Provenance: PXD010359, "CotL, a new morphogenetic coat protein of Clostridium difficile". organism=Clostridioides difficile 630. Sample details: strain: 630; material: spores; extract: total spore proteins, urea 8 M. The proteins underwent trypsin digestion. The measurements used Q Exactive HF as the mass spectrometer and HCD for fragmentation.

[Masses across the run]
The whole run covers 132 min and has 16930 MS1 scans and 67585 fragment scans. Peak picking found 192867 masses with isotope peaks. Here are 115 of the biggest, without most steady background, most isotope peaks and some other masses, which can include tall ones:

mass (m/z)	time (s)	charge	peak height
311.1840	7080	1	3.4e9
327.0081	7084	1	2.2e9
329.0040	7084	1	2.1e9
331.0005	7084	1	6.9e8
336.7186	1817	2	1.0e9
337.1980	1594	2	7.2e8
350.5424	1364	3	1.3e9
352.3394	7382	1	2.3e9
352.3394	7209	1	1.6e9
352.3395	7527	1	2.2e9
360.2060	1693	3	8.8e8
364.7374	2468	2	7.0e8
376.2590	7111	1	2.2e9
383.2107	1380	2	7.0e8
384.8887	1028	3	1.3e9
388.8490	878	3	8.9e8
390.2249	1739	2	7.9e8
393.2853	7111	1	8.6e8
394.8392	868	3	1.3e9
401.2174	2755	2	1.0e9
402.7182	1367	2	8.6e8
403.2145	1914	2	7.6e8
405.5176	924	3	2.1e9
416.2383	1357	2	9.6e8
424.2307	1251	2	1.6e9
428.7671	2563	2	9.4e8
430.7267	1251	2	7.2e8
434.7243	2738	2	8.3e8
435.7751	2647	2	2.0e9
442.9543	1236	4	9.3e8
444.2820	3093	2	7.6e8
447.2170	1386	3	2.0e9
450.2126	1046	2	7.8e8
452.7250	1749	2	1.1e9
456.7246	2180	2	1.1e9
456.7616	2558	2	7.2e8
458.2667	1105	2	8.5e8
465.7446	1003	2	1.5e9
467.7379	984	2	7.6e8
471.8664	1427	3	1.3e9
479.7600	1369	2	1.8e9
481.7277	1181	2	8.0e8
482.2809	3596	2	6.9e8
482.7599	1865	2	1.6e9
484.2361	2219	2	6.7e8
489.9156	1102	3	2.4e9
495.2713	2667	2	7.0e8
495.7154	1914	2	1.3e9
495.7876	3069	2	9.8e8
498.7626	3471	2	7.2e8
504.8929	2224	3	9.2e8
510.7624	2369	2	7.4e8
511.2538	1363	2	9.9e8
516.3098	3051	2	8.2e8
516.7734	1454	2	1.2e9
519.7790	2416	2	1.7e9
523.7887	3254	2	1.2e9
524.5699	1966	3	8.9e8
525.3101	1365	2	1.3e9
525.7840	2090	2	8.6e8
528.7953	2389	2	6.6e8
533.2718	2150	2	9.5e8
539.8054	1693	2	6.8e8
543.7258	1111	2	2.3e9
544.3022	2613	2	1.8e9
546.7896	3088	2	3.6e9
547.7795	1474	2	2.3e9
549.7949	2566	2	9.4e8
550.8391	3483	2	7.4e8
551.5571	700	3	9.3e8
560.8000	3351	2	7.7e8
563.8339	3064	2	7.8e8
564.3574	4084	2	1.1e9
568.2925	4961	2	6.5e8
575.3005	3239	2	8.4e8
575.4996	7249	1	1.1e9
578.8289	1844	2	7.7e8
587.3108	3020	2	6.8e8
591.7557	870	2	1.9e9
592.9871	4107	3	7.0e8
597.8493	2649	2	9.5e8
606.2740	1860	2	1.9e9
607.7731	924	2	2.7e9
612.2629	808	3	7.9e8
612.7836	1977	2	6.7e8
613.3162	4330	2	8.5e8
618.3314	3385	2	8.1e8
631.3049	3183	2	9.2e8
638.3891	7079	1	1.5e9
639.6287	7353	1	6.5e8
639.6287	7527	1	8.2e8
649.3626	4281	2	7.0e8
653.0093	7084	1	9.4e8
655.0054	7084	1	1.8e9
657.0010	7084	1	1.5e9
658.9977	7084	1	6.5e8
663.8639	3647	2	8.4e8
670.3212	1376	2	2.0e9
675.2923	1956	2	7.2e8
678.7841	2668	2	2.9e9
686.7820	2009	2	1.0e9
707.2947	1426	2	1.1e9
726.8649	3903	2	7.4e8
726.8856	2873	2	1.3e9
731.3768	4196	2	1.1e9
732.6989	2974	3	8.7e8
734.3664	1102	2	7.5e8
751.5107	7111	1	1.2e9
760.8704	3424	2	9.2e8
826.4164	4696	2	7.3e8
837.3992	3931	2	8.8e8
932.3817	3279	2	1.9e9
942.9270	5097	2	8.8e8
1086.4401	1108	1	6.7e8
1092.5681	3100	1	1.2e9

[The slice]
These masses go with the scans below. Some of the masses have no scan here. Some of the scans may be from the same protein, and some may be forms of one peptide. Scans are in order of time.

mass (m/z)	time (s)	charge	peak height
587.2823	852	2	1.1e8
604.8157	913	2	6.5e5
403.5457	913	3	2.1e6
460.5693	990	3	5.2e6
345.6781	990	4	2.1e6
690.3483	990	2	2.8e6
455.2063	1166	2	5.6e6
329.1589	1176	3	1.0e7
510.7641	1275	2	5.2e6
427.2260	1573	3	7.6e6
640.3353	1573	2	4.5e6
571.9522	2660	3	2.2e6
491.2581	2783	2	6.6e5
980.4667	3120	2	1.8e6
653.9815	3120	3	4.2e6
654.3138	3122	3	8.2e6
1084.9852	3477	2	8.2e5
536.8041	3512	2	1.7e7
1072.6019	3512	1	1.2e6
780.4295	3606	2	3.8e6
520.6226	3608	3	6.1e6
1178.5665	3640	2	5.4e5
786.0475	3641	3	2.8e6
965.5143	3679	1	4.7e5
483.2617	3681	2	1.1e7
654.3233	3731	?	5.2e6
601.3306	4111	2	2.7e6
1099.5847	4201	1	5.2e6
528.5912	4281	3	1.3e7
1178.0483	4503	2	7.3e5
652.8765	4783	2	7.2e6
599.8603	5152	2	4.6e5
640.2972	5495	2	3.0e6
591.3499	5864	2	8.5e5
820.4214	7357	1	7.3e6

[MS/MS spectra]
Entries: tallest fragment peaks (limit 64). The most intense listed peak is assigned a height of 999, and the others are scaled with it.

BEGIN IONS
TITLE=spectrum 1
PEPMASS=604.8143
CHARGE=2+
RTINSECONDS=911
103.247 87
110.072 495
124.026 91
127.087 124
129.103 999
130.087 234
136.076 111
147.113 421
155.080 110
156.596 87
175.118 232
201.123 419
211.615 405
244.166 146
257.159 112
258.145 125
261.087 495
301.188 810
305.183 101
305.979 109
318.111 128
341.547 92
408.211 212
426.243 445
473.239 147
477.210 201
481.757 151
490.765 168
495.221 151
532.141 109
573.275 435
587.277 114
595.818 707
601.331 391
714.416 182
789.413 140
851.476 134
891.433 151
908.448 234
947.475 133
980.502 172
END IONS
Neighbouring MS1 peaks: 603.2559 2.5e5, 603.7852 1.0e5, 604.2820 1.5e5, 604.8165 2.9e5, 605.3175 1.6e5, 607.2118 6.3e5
Interpretation: EVEHIKGN(deam)GPK
Posterior probability: 98%
Lower-ranked matches: none
Explained peaks: 110.072 [imm. H], 127.087 [internal GP-CO], 129.103 [y_1-H2O], 130.087 [y_1-NH3], 147.113 [y_1], 155.080 [internal GP], 201.123 [a_2], 244.166 [y_2], 301.188 [y_3], 426.243 [y_8(2+)], 473.239 [y_5], 477.210 [b_4-H2O], 481.757 [y_9-H2O(2+)], 490.765 [y_9(2+)], 495.221 [b_4], 595.818 [p-H2O(2+)], 601.331 [y_6], 714.416 [y_7], 851.476 [y_8], 908.448 [b_8]

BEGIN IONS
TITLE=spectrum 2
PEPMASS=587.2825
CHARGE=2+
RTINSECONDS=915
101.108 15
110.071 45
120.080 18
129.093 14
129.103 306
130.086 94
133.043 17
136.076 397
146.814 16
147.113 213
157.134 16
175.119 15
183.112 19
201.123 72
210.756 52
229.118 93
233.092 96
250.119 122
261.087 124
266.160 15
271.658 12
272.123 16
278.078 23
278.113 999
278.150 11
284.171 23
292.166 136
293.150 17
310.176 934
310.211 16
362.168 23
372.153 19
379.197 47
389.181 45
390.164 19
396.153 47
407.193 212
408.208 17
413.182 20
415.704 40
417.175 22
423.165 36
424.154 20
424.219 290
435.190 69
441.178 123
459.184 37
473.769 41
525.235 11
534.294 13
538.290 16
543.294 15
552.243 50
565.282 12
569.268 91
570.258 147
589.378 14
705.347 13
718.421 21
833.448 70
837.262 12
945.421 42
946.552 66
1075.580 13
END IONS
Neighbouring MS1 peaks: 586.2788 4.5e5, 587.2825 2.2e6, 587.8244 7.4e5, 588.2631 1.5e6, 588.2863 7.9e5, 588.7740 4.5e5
Interpretation: none found

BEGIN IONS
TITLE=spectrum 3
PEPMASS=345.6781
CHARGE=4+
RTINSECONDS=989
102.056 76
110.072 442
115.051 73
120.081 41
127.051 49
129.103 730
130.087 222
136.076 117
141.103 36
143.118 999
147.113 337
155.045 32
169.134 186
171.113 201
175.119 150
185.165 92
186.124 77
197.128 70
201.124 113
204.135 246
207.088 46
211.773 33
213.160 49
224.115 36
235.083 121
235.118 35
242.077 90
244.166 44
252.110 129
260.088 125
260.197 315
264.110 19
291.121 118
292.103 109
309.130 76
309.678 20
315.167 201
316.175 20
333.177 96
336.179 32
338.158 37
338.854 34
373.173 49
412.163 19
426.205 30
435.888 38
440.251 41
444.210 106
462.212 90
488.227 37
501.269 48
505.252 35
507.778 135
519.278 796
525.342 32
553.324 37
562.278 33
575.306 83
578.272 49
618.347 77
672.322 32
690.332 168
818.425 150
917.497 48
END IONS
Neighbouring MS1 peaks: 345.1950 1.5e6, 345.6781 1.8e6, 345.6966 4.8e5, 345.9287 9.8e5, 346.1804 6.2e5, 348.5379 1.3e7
Interpretation: GGNHPVKDLEEGK
Posterior probability: 99%
Lower-ranked matches: none
Explained peaks: 102.056 [imm. E], 110.072 [imm. H], 115.051 [b_2], 129.103 [y_1-H2O], 130.087 [y_1-NH3], 147.113 [y_1], 186.124 [y_2-H2O], 204.135 [y_2], 309.130 [internal GNH], 315.167 [y_3-H2O], 333.177 [y_3], 338.854 [y_9(3+)], 440.251 [internal PVKD], 444.210 [y_4-H2O], 507.778 [y_9(2+)], 562.278 [b_6], 575.306 [y_5], 672.322 [y_6-H2O], 690.332 [y_6], 818.425 [y_7], 917.497 [y_8]

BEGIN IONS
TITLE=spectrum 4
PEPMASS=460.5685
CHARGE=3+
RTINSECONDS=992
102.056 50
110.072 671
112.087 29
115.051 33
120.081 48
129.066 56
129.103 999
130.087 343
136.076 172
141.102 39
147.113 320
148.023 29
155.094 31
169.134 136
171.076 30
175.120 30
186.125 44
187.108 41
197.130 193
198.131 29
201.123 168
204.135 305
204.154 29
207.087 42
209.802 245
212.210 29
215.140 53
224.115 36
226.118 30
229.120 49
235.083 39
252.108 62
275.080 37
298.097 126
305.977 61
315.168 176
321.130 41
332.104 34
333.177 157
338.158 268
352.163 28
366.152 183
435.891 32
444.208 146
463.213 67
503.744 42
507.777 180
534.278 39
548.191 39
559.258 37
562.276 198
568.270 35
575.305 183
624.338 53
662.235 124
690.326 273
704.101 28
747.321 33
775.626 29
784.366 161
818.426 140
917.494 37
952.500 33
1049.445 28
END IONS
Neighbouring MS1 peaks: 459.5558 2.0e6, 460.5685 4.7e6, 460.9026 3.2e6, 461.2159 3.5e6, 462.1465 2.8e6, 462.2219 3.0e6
Same neutral mass as scan 3, in a different charge state and at about the same time. Shared peaks include scan 3's y_1, y_2, y_3, y_5, y_6, y_7, y_8 and y_9(2+).
Interpretation: GGNHPVKDLEEGK
Posterior probability: 98%
Lower-ranked matches: none
Explained peaks: 102.056 [imm. E], 110.072 [imm. H], 115.051 [b_2], 129.103 [y_1-H2O], 130.087 [y_1-NH3], 147.113 [y_1], 169.134 [internal PV-CO], 186.125 [y_2-H2O], 187.108 [y_2-NH3], 197.130 [internal PV], 201.123 [internal DL-CO], 204.135 [y_2], 224.115 [internal NH-CO], 229.120 [internal DL], 252.108 [internal NH], 315.168 [y_3-H2O], 333.177 [y_3], 338.158 [a_4], 366.152 [b_4], 444.208 [y_4-H2O], 507.777 [y_9(2+)], 534.278 [a_6], 562.276 [b_6], 575.305 [y_5], 690.326 [y_6], 818.426 [y_7], 917.494 [y_8]
Likely interfering peptide: HC(cam)SYNLK/2 at m/z 461.22, with 298.097 [b_2], 548.191 [b_4], 624.338 [y_5], 662.235 [b_5], 784.366 [y_6]

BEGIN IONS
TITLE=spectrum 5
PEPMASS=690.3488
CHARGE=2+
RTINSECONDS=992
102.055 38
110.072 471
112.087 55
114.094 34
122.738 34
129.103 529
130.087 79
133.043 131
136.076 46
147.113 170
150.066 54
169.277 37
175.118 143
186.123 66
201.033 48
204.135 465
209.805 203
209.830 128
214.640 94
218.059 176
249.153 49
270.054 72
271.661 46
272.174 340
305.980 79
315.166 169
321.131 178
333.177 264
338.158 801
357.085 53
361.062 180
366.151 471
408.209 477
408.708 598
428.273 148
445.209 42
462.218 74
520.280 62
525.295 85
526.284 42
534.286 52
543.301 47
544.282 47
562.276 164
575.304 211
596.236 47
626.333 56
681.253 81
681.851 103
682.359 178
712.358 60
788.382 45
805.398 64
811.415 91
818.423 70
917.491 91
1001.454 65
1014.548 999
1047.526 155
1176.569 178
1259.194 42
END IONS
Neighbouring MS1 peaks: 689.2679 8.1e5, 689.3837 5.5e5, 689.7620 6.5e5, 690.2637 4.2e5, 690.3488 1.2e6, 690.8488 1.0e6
Same neutral mass as scan 3, in a different charge state and at about the same time. Shared peaks include that scan's b_6, y_1, y_2, y_3, y_5, y_7 and y_8.
Interpretation: GGNHPVKDLEEGK
Posterior probability: 99%
Lower-ranked matches: none
Explained peaks: 102.055 [imm. E], 110.072 [imm. H], 129.103 [y_1-H2O], 130.087 [y_1-NH3], 147.113 [y_1], 186.123 [y_2-H2O], 204.135 [y_2], 315.166 [y_3-H2O], 333.177 [y_3], 338.158 [a_4], 366.151 [b_4], 462.218 [y_4], 562.276 [b_6], 575.304 [y_5], 788.382 [b_8-NH3], 805.398 [b_8], 818.423 [y_7], 917.491 [y_8], 1014.548 [y_9], 1047.526 [b_10], 1176.569 [b_11]

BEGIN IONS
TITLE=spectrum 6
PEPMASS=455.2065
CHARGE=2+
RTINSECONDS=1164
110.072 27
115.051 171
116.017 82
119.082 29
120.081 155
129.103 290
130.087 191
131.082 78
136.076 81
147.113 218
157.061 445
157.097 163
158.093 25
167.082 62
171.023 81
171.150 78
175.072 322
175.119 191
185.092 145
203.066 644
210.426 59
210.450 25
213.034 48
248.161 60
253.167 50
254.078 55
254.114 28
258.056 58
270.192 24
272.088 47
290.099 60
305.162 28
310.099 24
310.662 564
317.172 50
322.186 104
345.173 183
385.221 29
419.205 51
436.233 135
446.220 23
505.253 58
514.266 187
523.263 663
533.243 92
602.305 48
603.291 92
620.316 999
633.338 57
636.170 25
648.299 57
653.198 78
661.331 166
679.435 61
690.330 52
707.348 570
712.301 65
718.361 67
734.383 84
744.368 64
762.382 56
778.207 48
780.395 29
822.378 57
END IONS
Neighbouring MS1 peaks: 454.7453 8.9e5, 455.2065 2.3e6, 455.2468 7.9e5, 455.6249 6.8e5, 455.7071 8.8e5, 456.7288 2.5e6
Interpretation: SDSPSNFR
Posterior probability: 99%
Lower-ranked matches: none
Explained peaks: 120.081 [imm. F], 157.097 [internal SP-CO], 158.093 [y_1-NH3], 167.082 [internal SP-H2O], 175.072 [a_2], 175.119 [y_1], 185.092 [internal SP], 203.066 [b_2], 272.088 [b_3-H2O], 290.099 [b_3], 305.162 [y_2-NH3], 310.662 [y_5(2+)], 322.186 [y_2], 345.173 [y_6-H2O(2+)], 419.205 [y_3-NH3], 436.233 [y_3], 505.253 [y_4-H2O], 523.263 [y_4], 602.305 [y_5-H2O], 603.291 [y_5-NH3], 620.316 [y_5], 707.348 [y_6], 822.378 [y_7]
Likely interfering peptide: IRDEFTK/2 at m/z 454.75, with 147.113 [y_1], 248.161 [y_2], 270.192 [b_2], 385.221 [b_3], 514.266 [b_4], 661.331 [b_5], 762.382 [b_6]

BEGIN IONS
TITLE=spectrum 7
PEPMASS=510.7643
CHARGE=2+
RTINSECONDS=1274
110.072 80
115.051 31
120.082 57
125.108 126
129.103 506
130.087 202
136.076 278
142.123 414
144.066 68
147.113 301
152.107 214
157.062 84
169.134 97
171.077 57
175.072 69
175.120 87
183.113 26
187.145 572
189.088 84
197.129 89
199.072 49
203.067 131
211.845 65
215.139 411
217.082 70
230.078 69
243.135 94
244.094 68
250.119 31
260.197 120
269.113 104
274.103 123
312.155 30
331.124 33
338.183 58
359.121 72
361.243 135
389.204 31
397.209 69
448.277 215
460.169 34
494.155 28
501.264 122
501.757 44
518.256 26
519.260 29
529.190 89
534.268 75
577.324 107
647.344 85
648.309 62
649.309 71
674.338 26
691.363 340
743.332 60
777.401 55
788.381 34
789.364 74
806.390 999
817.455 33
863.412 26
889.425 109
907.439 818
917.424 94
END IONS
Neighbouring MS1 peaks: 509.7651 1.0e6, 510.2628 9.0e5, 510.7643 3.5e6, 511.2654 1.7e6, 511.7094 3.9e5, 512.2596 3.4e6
Interpretation: LTDNESTLK
Posterior probability: 99%
Lower-ranked matches: none
Explained peaks: 129.103 [y_1-H2O], 130.087 [y_1-NH3], 147.113 [y_1], 171.077 [internal ST-H2O], 187.145 [a_2], 189.088 [internal ST], 197.129 [b_2-H2O], 199.072 [internal TD-H2O], 215.139 [b_2], 217.082 [internal TD], 230.078 [internal DN], 244.094 [internal NE], 260.197 [y_2], 312.155 [b_3-H2O], 331.124 [internal TDN], 359.121 [internal DNE], 361.243 [y_3], 448.277 [y_4], 460.169 [internal TDNE], 501.757 [p-H2O(2+)], 577.324 [y_5], 674.338 [y_6-NH3], 691.363 [y_6], 788.381 [y_7-H2O], 789.364 [y_7-NH3], 806.390 [y_7], 889.425 [y_8-H2O], 907.439 [y_8]

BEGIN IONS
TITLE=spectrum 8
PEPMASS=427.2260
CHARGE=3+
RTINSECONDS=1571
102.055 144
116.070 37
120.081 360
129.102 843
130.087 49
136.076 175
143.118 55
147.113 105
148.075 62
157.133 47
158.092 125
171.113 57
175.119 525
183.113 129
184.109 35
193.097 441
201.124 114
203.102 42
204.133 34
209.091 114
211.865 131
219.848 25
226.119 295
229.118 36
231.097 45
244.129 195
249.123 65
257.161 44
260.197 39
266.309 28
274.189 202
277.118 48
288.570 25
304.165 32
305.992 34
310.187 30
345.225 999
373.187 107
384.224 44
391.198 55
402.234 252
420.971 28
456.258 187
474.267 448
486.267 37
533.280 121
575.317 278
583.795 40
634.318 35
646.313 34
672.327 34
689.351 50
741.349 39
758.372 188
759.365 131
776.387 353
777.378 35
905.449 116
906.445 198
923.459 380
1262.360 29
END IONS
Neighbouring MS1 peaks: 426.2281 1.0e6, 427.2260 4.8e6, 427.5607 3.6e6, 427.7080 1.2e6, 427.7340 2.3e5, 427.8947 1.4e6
Interpretation: LDKFSNTEAVR
Posterior probability: 99%
Lower-ranked matches: none
Explained peaks: 102.055 [imm. E], 120.081 [imm. F], 143.118 [internal AV-CO], 158.092 [y_1-NH3], 171.113 [internal AV], 175.119 [y_1], 201.124 [a_2], 203.102 [internal TE-CO], 229.118 [b_2], 231.097 [internal TE], 244.129 [b_4-NH3(2+)], 257.161 [y_2-NH3], 274.189 [y_2], 345.225 [y_3], 391.198 [internal DKF], 456.258 [y_4-H2O], 474.267 [y_4], 486.267 [b_4-H2O], 575.317 [y_5], 583.795 [y_10(2+)], 672.327 [y_6-NH3], 689.351 [y_6], 759.365 [y_7-NH3], 776.387 [y_7], 905.449 [y_8-H2O], 923.459 [y_8]

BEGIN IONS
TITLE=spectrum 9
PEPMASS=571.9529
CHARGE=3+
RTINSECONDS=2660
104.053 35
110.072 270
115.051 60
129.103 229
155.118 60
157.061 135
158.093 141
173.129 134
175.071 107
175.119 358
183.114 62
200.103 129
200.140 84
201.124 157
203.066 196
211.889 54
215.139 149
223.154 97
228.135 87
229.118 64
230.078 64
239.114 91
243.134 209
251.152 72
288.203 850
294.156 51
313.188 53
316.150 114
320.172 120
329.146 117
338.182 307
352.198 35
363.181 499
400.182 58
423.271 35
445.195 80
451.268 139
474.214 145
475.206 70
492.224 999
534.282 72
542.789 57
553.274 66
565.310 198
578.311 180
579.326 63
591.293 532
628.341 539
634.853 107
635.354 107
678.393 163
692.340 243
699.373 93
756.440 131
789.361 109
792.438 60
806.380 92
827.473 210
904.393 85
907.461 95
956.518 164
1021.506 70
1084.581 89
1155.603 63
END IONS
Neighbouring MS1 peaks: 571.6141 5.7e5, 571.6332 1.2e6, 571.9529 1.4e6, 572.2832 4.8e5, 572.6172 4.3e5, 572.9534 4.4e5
Interpretation: VTHINLNDNTVEGMR isolated at M+1
Posterior probability: 99%
Lower-ranked matches: none
Explained peaks: 104.053 [imm. M], 110.072 [imm. H], 158.093 [y_1-NH3], 173.129 [a_2], 175.119 [y_1], 183.114 [b_2-H2O], 200.140 [internal IN-CO], 201.124 [b_2], 223.154 [internal HI-CO], 228.135 [internal IN], 229.118 [internal VE], 230.078 [internal ND], 239.114 [internal TH], 251.152 [internal HI], 320.172 [b_3-H2O], 338.182 [b_3], 352.198 [internal THI], 363.181 [y_3], 423.271 [a_4], 451.268 [b_4], 474.214 [y_4-H2O], 492.224 [y_4], 565.310 [b_5], 591.293 [y_5], 678.393 [b_6], 692.340 [y_6], 789.361 [y_7-NH3], 792.438 [b_7], 806.380 [y_7], 904.393 [y_8-NH3], 907.461 [b_8], 1021.506 [b_9]

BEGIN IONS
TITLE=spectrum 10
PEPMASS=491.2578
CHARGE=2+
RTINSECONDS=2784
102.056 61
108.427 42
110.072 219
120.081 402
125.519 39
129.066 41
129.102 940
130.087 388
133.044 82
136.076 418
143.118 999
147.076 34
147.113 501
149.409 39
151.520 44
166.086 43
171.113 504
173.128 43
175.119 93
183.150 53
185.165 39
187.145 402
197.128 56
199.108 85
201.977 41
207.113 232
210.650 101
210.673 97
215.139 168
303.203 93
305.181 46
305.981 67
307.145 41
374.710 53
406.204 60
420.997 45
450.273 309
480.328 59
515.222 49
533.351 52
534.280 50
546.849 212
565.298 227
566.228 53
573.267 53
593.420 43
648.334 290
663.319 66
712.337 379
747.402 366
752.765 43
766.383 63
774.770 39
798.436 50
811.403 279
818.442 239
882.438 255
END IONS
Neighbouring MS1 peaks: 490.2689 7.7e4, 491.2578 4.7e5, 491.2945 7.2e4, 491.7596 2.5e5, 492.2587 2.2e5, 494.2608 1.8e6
Interpretation: VAVM(ox)DFGVK
Posterior probability: 99%
Lower-ranked matches: none
Explained peaks: 120.081 [imm. F], 129.102 [y_1-H2O], 130.087 [y_1-NH3], 143.118 [a_2], 147.113 [y_1], 171.113 [b_2], 303.203 [y_3], 406.204 [y_7(2+)], 450.273 [y_4], 565.298 [y_5], 648.334 [y_6-CH4SO], 712.337 [y_6], 747.402 [y_7-CH4SO], 811.403 [y_7], 818.442 [y_8-CH4SO], 882.438 [y_8]

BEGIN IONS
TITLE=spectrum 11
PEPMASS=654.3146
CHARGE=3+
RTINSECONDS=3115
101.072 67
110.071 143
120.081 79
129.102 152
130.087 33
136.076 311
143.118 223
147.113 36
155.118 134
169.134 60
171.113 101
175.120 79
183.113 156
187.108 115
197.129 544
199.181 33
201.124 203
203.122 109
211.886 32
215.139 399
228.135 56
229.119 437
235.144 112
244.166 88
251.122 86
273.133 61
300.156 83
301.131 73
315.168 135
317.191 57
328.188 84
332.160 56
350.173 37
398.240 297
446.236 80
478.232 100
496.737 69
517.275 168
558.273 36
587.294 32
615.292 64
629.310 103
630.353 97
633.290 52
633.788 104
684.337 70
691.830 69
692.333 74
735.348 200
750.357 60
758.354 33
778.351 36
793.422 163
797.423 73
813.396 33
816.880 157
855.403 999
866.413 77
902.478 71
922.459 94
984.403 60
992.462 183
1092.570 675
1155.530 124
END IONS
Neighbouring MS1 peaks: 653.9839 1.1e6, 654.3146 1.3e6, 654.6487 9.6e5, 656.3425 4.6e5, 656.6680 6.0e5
Interpretation: LDVYSVQYHPEAC(cam)PGPK isolated at M+1
Posterior probability: 99%
Lower-ranked matches: none
Explained peaks: 101.072 [imm. Q], 110.071 [imm. H], 129.102 [y_1-H2O], 130.087 [y_1-NH3], 136.076 [imm. Y], 147.113 [y_1], 187.108 [internal SV], 201.124 [a_2], 228.135 [internal VQ], 229.119 [b_2], 244.166 [y_2], 273.133 [internal YH-CO], 301.131 [internal YH], 315.168 [internal SVQ], 328.188 [b_3], 332.160 [internal VYS-H2O], 350.173 [internal VYS], 398.240 [y_4], 478.232 [internal YSVQ], 496.737 [y_9(2+)], 558.273 [y_5], 629.310 [y_6], 633.290 [y_11-H2O(2+)], 633.788 [y_11-NH3(2+)], 691.830 [y_12(2+)], 692.333 [y_12(2+) iso1], 735.348 [y_13(2+)], 758.354 [y_7], 816.880 [y_14(2+)], 855.403 [y_8], 866.413 [y_15(2+)], 992.462 [y_9], 1155.530 [y_10]

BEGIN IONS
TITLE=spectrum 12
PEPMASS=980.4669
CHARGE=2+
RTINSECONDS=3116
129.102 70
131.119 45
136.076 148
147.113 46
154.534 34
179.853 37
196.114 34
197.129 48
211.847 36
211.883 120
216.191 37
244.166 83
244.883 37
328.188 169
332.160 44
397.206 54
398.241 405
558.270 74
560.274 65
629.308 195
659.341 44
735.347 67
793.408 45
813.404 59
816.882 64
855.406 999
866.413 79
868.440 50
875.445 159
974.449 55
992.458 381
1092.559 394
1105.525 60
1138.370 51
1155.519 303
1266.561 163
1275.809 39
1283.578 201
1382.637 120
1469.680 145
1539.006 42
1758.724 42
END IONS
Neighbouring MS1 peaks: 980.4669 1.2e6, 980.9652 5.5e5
Interpretation: LDVYSVQYHPEAC(cam)PGPK
Posterior probability: 99%
Lower-ranked matches: none
Explained peaks: 129.102 [y_1-H2O], 136.076 [imm. Y], 147.113 [y_1], 244.166 [y_2], 328.188 [b_3], 398.241 [y_4], 558.270 [y_5], 560.274 [b_5-H2O], 629.308 [y_6], 659.341 [b_6-H2O], 735.347 [y_13(2+)], 816.882 [y_14(2+)], 855.406 [y_8], 866.413 [y_15(2+)], 974.449 [y_9-H2O], 992.458 [y_9], 1105.525 [b_9], 1155.519 [y_10], 1266.561 [y_11-NH3], 1283.578 [y_11], 1382.637 [y_12], 1469.680 [y_13]

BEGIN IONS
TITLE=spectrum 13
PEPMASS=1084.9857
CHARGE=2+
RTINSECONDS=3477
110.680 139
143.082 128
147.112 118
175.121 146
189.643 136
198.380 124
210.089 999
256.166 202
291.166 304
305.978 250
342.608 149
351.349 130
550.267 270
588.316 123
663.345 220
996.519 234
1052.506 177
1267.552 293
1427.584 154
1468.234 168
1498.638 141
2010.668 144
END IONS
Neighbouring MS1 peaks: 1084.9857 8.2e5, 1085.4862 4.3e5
Interpretation: IAAAQESAC(cam)SEC(cam)DILC(cam)VGSK
Posterior probability: 90%
Lower-ranked matches: none
Explained peaks: 147.112 [y_1], 256.166 [b_3], 291.166 [y_3], 550.267 [y_5], 663.345 [y_6], 1267.552 [y_11], 1427.584 [y_12], 1498.638 [y_13]

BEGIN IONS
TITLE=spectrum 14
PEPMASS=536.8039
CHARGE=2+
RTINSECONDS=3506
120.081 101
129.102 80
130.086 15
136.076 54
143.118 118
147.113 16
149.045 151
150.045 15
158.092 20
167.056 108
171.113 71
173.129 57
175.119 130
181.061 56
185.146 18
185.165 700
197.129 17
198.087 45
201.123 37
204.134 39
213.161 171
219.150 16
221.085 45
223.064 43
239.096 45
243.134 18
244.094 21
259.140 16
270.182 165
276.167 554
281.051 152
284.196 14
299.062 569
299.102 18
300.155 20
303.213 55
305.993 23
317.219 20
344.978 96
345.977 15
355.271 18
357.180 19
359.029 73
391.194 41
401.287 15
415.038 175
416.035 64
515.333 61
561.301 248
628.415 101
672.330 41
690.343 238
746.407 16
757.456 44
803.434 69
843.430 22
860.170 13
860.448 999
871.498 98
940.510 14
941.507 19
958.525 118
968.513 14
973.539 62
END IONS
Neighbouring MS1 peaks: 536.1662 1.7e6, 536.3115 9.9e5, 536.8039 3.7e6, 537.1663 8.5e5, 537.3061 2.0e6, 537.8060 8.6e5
Interpretation: VIGLEGIDTR
Posterior probability: 99%
Lower-ranked matches: none
Explained peaks: 143.118 [internal IG-CO], 158.092 [y_1-NH3], 171.113 [internal IG], 175.119 [y_1], 185.165 [a_2], 213.161 [b_2], 243.134 [internal LE], 259.140 [y_2-NH3], 270.182 [b_3], 276.167 [y_2], 284.196 [internal IGL], 300.155 [internal GLE], 357.180 [internal GLEG], 391.194 [y_3], 561.301 [y_5], 672.330 [y_6-H2O], 690.343 [y_6], 803.434 [y_7], 843.430 [y_8-NH3], 860.448 [y_8], 973.539 [y_9]

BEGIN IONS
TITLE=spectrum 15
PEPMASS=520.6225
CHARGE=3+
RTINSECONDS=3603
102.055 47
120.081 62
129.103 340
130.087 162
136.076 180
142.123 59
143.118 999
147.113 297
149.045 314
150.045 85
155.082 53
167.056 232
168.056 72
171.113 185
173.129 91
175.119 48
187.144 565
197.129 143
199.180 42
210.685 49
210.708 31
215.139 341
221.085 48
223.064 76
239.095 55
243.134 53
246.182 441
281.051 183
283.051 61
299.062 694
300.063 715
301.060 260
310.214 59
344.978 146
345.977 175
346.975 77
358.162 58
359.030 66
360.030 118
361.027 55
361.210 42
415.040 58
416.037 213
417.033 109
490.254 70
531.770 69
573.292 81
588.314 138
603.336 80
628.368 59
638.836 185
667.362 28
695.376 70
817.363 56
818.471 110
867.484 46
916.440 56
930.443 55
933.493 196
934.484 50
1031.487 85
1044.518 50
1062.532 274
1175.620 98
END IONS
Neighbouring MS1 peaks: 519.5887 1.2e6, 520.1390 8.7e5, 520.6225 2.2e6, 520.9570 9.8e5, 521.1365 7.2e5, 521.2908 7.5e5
Interpretation: GIITLEDSKLEDVK
Posterior probability: 99%
Lower-ranked matches: none
Explained peaks: 102.055 [imm. E], 129.103 [y_1-H2O], 130.087 [y_1-NH3], 143.118 [a_2], 147.113 [y_1], 171.113 [b_2], 246.182 [y_2], 358.162 [internal LED], 361.210 [y_3], 490.254 [y_4], 531.770 [y_9(2+)], 588.314 [y_10(2+)], 603.336 [y_5], 638.836 [y_11(2+)], 695.376 [y_12(2+)], 818.471 [y_7], 933.493 [y_8], 1044.518 [y_9-H2O], 1062.532 [y_9], 1175.620 [y_10]

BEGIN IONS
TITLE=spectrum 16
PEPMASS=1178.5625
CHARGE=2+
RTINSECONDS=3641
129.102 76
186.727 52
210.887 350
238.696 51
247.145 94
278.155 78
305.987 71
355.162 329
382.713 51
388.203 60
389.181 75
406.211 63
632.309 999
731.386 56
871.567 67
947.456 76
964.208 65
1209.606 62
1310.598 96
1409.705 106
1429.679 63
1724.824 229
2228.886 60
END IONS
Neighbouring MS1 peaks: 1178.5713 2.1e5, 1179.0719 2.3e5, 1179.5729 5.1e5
Interpretation: VFITSQNHGYYVSEVPEQMK
Posterior probability: 90%
Lower-ranked matches: none
Explained peaks: 129.102 [y_1-H2O], 247.145 [b_2], 278.155 [y_2], 355.162 [internal PEQ], 388.203 [y_3-H2O], 389.181 [y_3-NH3], 406.211 [y_3], 632.309 [y_5], 731.386 [y_6], 947.456 [y_8], 1209.606 [y_10], 1310.598 [b_11], 1409.705 [b_12], 1429.679 [y_12], 1724.824 [b_15]

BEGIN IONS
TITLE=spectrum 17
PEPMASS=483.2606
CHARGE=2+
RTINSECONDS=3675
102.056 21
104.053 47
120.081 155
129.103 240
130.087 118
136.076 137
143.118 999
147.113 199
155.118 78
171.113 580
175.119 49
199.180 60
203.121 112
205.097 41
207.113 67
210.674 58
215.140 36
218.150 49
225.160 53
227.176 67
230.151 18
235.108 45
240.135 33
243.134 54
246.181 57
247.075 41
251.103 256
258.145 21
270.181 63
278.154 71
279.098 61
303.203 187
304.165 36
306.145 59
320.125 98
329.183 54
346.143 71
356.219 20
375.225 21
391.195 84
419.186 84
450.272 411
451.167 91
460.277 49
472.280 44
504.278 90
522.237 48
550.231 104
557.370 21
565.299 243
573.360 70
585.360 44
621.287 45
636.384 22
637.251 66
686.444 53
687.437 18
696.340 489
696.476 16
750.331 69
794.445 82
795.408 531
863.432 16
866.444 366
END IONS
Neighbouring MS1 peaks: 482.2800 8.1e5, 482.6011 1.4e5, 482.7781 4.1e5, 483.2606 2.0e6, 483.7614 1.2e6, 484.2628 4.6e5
Compared with scan 10, this peptide measures about 15.99 Da lighter. Recurring here: scan 10's b_2, y_1, y_3, y_4 and y_5. Moved by the same mass: scan 10's y_6 to 696.340, y_7 to 795.408, y_8 to 866.444.
Interpretation: VAVMDFGVK
Posterior probability: 99%
Lower-ranked matches: none
Explained peaks: 104.053 [imm. M], 120.081 [imm. F], 129.103 [y_1-H2O], 130.087 [y_1-NH3], 143.118 [a_2], 147.113 [y_1], 171.113 [b_2], 205.097 [internal FG], 246.181 [y_2], 247.075 [internal MD], 270.181 [b_3], 303.203 [y_3], 304.165 [internal FGV], 320.125 [internal DFG], 346.143 [internal VMD], 450.272 [y_4], 451.167 [internal MDFG], 565.299 [y_5], 696.340 [y_6], 795.408 [y_7], 866.444 [y_8]

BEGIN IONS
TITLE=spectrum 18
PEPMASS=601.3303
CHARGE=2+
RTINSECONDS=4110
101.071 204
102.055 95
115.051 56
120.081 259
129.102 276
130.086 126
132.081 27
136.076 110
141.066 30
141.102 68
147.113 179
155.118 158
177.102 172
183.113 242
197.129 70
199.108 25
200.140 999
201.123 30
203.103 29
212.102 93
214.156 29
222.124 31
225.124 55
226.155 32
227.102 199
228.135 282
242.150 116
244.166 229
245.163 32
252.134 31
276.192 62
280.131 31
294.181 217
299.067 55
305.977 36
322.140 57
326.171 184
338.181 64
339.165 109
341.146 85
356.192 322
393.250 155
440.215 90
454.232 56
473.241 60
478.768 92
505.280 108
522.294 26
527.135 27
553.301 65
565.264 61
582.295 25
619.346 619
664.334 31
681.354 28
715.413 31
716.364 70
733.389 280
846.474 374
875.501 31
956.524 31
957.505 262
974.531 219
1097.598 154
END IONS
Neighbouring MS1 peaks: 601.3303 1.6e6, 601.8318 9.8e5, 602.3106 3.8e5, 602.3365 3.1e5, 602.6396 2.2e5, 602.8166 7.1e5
Interpretation: NLQLNPEVFK
Posterior probability: 99%
Lower-ranked matches: none
Explained peaks: 101.071 [imm. Q], 102.055 [imm. E], 120.081 [imm. F], 129.102 [y_1-H2O], 130.086 [y_1-NH3], 147.113 [y_1], 199.108 [internal PE-CO], 200.140 [a_2], 212.102 [internal NP], 214.156 [internal LQ-CO], 227.102 [internal PE], 228.135 [b_2], 242.150 [internal LQ], 294.181 [y_2], 326.171 [internal PEV], 338.181 [b_3-H2O], 339.165 [b_3-NH3], 341.146 [internal NPE], 356.192 [b_3], 393.250 [y_3], 440.215 [internal NPEV], 454.232 [internal LNPE], 473.241 [internal PEVF], 478.768 [y_8-H2O(2+)], 522.294 [y_4], 619.346 [y_5], 716.364 [y_6-NH3], 733.389 [y_6], 846.474 [y_7], 956.524 [y_8-H2O], 957.505 [y_8-NH3], 974.531 [y_8]

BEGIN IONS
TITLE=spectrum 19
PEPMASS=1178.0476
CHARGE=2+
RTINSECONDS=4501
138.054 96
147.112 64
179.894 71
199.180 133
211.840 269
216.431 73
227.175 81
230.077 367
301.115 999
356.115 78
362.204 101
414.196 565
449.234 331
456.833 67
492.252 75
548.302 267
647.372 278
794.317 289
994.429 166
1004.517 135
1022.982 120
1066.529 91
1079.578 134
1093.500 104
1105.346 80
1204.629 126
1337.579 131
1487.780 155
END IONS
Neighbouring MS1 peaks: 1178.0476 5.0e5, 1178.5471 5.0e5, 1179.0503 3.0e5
Interpretation: NDALIYTNIDEVSIC(cam)NNDGSK
Posterior probability: 90%
Lower-ranked matches: none
Explained peaks: 147.112 [y_1], 199.180 [internal LI-CO], 227.175 [internal LI], 230.077 [b_2], 301.115 [b_3], 414.196 [b_4], 794.317 [y_7], 994.429 [y_9], 1093.500 [y_10], 1337.579 [y_12]

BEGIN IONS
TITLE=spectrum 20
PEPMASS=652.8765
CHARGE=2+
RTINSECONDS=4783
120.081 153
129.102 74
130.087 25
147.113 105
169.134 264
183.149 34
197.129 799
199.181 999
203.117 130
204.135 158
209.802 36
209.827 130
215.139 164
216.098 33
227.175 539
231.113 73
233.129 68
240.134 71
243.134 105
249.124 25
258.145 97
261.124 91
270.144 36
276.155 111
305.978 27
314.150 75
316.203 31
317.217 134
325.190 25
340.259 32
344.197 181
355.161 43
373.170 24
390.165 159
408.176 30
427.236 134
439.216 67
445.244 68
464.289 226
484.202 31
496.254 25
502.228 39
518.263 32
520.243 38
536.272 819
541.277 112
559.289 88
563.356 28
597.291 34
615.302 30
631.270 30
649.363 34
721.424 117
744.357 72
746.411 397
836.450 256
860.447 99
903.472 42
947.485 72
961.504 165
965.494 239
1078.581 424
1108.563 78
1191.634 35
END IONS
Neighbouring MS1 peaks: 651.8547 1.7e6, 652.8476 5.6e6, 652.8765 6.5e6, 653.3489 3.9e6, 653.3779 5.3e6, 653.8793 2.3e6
Interpretation: LILEDGTVFIGK
Posterior probability: 99%
Lower-ranked matches: none
Explained peaks: 120.081 [imm. F], 129.102 [y_1-H2O], 130.087 [y_1-NH3], 147.113 [y_1], 199.181 [a_2], 204.135 [y_2], 227.175 [b_2], 240.134 [internal GTV-H2O], 258.145 [internal GTV], 317.217 [y_3], 340.259 [b_3], 373.170 [internal DGTV], 464.289 [y_4], 563.356 [y_5], 721.424 [y_7], 836.450 [y_8], 947.485 [y_9-H2O], 965.494 [y_9], 1078.581 [y_10]

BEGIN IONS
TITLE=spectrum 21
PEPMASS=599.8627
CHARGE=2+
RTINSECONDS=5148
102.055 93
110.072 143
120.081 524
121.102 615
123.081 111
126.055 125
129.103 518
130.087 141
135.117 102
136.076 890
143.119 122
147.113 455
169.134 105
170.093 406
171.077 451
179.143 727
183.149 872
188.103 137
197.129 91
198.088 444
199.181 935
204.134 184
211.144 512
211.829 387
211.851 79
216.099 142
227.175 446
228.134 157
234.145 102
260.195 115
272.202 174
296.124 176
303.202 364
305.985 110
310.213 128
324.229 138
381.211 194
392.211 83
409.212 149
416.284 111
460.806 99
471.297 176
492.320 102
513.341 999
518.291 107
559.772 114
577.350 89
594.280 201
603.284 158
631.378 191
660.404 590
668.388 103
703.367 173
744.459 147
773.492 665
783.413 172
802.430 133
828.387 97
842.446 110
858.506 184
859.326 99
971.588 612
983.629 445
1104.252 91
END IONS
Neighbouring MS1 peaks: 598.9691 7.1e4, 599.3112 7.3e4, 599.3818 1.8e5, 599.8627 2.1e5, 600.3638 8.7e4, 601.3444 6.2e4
Interpretation: QSPILFPIVGK
Posterior probability: 99%
Lower-ranked matches: none
Explained peaks: 120.081 [imm. F], 129.103 [y_1-H2O], 130.087 [y_1-NH3], 147.113 [y_1], 188.103 [a_2], 198.088 [b_2-H2O], 204.134 [y_2], 216.099 [b_2], 296.124 [b_3-NH3], 303.202 [y_3], 310.213 [internal PIV], 324.229 [internal PIL], 409.212 [b_4-NH3], 416.284 [y_4], 471.297 [internal PILF], 492.320 [y_9(2+)], 513.341 [y_5], 660.404 [y_6], 668.388 [b_6-H2O], 773.492 [y_7], 983.629 [y_9]

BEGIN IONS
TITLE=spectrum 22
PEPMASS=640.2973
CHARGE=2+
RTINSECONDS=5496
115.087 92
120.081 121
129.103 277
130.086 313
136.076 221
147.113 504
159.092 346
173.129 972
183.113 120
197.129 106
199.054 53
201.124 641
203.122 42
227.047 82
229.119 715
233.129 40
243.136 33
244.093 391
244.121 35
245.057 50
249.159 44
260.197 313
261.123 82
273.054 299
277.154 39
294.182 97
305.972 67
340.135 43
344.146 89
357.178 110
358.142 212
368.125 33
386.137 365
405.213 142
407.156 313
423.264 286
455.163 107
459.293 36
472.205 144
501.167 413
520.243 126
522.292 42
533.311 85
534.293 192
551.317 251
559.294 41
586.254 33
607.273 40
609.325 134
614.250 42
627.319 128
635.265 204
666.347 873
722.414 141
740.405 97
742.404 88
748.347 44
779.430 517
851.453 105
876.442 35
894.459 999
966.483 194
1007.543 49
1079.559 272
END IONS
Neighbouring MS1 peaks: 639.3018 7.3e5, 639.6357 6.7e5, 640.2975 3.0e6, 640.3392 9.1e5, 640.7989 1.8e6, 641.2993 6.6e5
Interpretation: C(pyrocam)EIDIDQYLK
Posterior probability: 75%
Lower-ranked matches: none
Explained peaks: 129.103 [y_1-H2O], 130.086 [y_1-NH3], 136.076 [imm. Y], 147.113 [y_1], 201.124 [internal ID-CO], 229.119 [internal ID], 243.136 [internal EI], 244.093 [internal DQ], 245.057 [a_2], 249.159 [internal YL-CO], 260.197 [y_2], 273.054 [b_2], 277.154 [internal YL], 344.146 [internal DID], 357.178 [internal IDQ], 358.142 [a_3], 368.125 [b_3-H2O], 386.137 [b_3], 405.213 [internal QYL], 407.156 [internal DQY], 423.264 [y_3], 472.205 [internal DIDQ], 501.167 [b_4], 520.243 [internal IDQY], 533.311 [y_4-H2O], 534.293 [y_4-NH3], 551.317 [y_4], 586.254 [a_5], 614.250 [b_5], 666.347 [y_5], 779.430 [y_6], 876.442 [y_7-H2O], 894.459 [y_7], 1007.543 [y_8]

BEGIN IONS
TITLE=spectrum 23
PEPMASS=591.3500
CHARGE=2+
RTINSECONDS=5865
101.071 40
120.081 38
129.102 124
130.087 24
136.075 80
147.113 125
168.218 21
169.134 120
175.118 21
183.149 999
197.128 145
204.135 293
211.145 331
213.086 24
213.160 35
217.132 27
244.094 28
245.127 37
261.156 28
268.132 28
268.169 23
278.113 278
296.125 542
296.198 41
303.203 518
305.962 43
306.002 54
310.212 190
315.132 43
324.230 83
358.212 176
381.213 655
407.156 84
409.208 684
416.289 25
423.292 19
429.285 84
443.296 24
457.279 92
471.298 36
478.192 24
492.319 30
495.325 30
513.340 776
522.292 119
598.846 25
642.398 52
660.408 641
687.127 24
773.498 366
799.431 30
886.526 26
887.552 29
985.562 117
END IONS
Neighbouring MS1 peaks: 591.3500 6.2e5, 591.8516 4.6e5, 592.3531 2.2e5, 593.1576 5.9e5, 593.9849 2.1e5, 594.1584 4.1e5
Compared with scan 21, this peptide measures about 17.03 Da lighter. The peaks in common include scan 21's y_1, y_2, y_3, y_4, y_5, y_6, y_7 and y_9(2+).
Interpretation: (pyro)-QSPILFPIVGK
Posterior probability: 99%
Lower-ranked matches: none
Explained peaks: 101.071 [imm. Q], 120.081 [imm. F], 129.102 [y_1-H2O], 130.087 [y_1-NH3], 147.113 [y_1], 183.149 [internal PI-CO], 204.135 [y_2], 211.145 [internal PI], 213.160 [internal IV], 217.132 [internal FP-CO], 245.127 [internal FP], 268.132 [a_3], 278.113 [b_3-H2O], 296.125 [b_3], 303.203 [y_3], 310.212 [internal PIV], 324.230 [internal PIL], 358.212 [internal LFP], 381.213 [a_4], 409.208 [b_4], 416.289 [y_4], 457.279 [internal FPIV], 471.298 [internal PILF], 492.319 [y_9(2+)], 513.340 [y_5], 522.292 [b_5], 660.408 [y_6], 773.498 [y_7]

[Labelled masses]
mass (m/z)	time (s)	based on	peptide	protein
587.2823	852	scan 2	unassigned	-
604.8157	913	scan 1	EVEHIKGN(deam)GPK	carA
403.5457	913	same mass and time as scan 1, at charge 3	EVEHIKGN(deam)GPK	carA
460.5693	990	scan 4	GGNHPVKDLEEGK	carA
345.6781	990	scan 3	GGNHPVKDLEEGK	carA
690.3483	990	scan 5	GGNHPVKDLEEGK	carA
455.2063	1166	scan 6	SDSPSNFR	carA
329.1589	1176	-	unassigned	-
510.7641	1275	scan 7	LTDNESTLK	Glycoside hydrolase-type carbohydrate-binding protein (Q180T9)
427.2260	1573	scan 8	LDKFSNTEAVR	carA
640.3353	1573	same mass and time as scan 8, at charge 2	LDKFSNTEAVR	carA
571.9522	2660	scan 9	VTHINLNDNTVEGMR isolated at M+1	carA
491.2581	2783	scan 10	VAVM(ox)DFGVK	carA
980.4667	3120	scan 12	LDVYSVQYHPEAC(cam)PGPK	carA
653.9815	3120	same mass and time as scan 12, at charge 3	LDVYSVQYHPEAC(cam)PGPK	carA
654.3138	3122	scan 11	LDVYSVQYHPEAC(cam)PGPK isolated at M+1	carA
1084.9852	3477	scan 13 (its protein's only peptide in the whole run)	IAAAQESAC(cam)SEC(cam)DILC(cam)VGSK	Sialate O-acetylesterase domain-containing protein (Q185A9) (rests on one peptide)
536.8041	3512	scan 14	VIGLEGIDTR	carA
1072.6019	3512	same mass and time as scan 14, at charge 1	VIGLEGIDTR	carA
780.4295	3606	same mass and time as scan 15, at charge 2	GIITLEDSKLEDVK	carA
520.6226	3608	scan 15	GIITLEDSKLEDVK	carA
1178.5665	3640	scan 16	VFITSQNHGYYVSEVPEQMK	carA
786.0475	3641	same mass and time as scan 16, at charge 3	VFITSQNHGYYVSEVPEQMK	carA
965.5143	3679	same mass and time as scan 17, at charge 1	VAVMDFGVK	carA
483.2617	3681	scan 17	VAVMDFGVK	carA
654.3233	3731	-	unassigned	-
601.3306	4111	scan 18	NLQLNPEVFK	Glycoside hydrolase-type carbohydrate-binding protein (Q180T9)
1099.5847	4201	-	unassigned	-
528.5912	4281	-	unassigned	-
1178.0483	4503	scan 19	NDALIYTNIDEVSIC(cam)NNDGSK	Glycoside hydrolase-type carbohydrate-binding protein (Q180T9)
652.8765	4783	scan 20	LILEDGTVFIGK	carA
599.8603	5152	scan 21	QSPILFPIVGK	Glycoside hydrolase-type carbohydrate-binding protein (Q180T9)
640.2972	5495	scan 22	C(pyrocam)EIDIDQYLK (uncertain)	carA, if the peptide is right
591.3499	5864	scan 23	(pyro)-QSPILFPIVGK	Glycoside hydrolase-type carbohydrate-binding protein (Q180T9)
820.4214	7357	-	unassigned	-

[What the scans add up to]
- Scans 1, 3, 4, 5, 6, 8, 9, 10, 11, 12, 14, 15, 16, 17 and 20: 11 peptides of Carbamoyl phosphate synthase small chain (carA, Q181J1). These scans cover residues 5-16, 84-91, 105-114, 128-141, 144-154, 160-179, 268-315 and 319-335 of its 349 residues. Scan 22 may belong here too.
- Scans 7, 18, 19, 21 and 23: 4 peptides of Glycoside hydrolase-type carbohydrate-binding protein (CD630_34400, Q180T9). These scans cover residues 44-54, 94-102 and 189-219 of its 290 residues.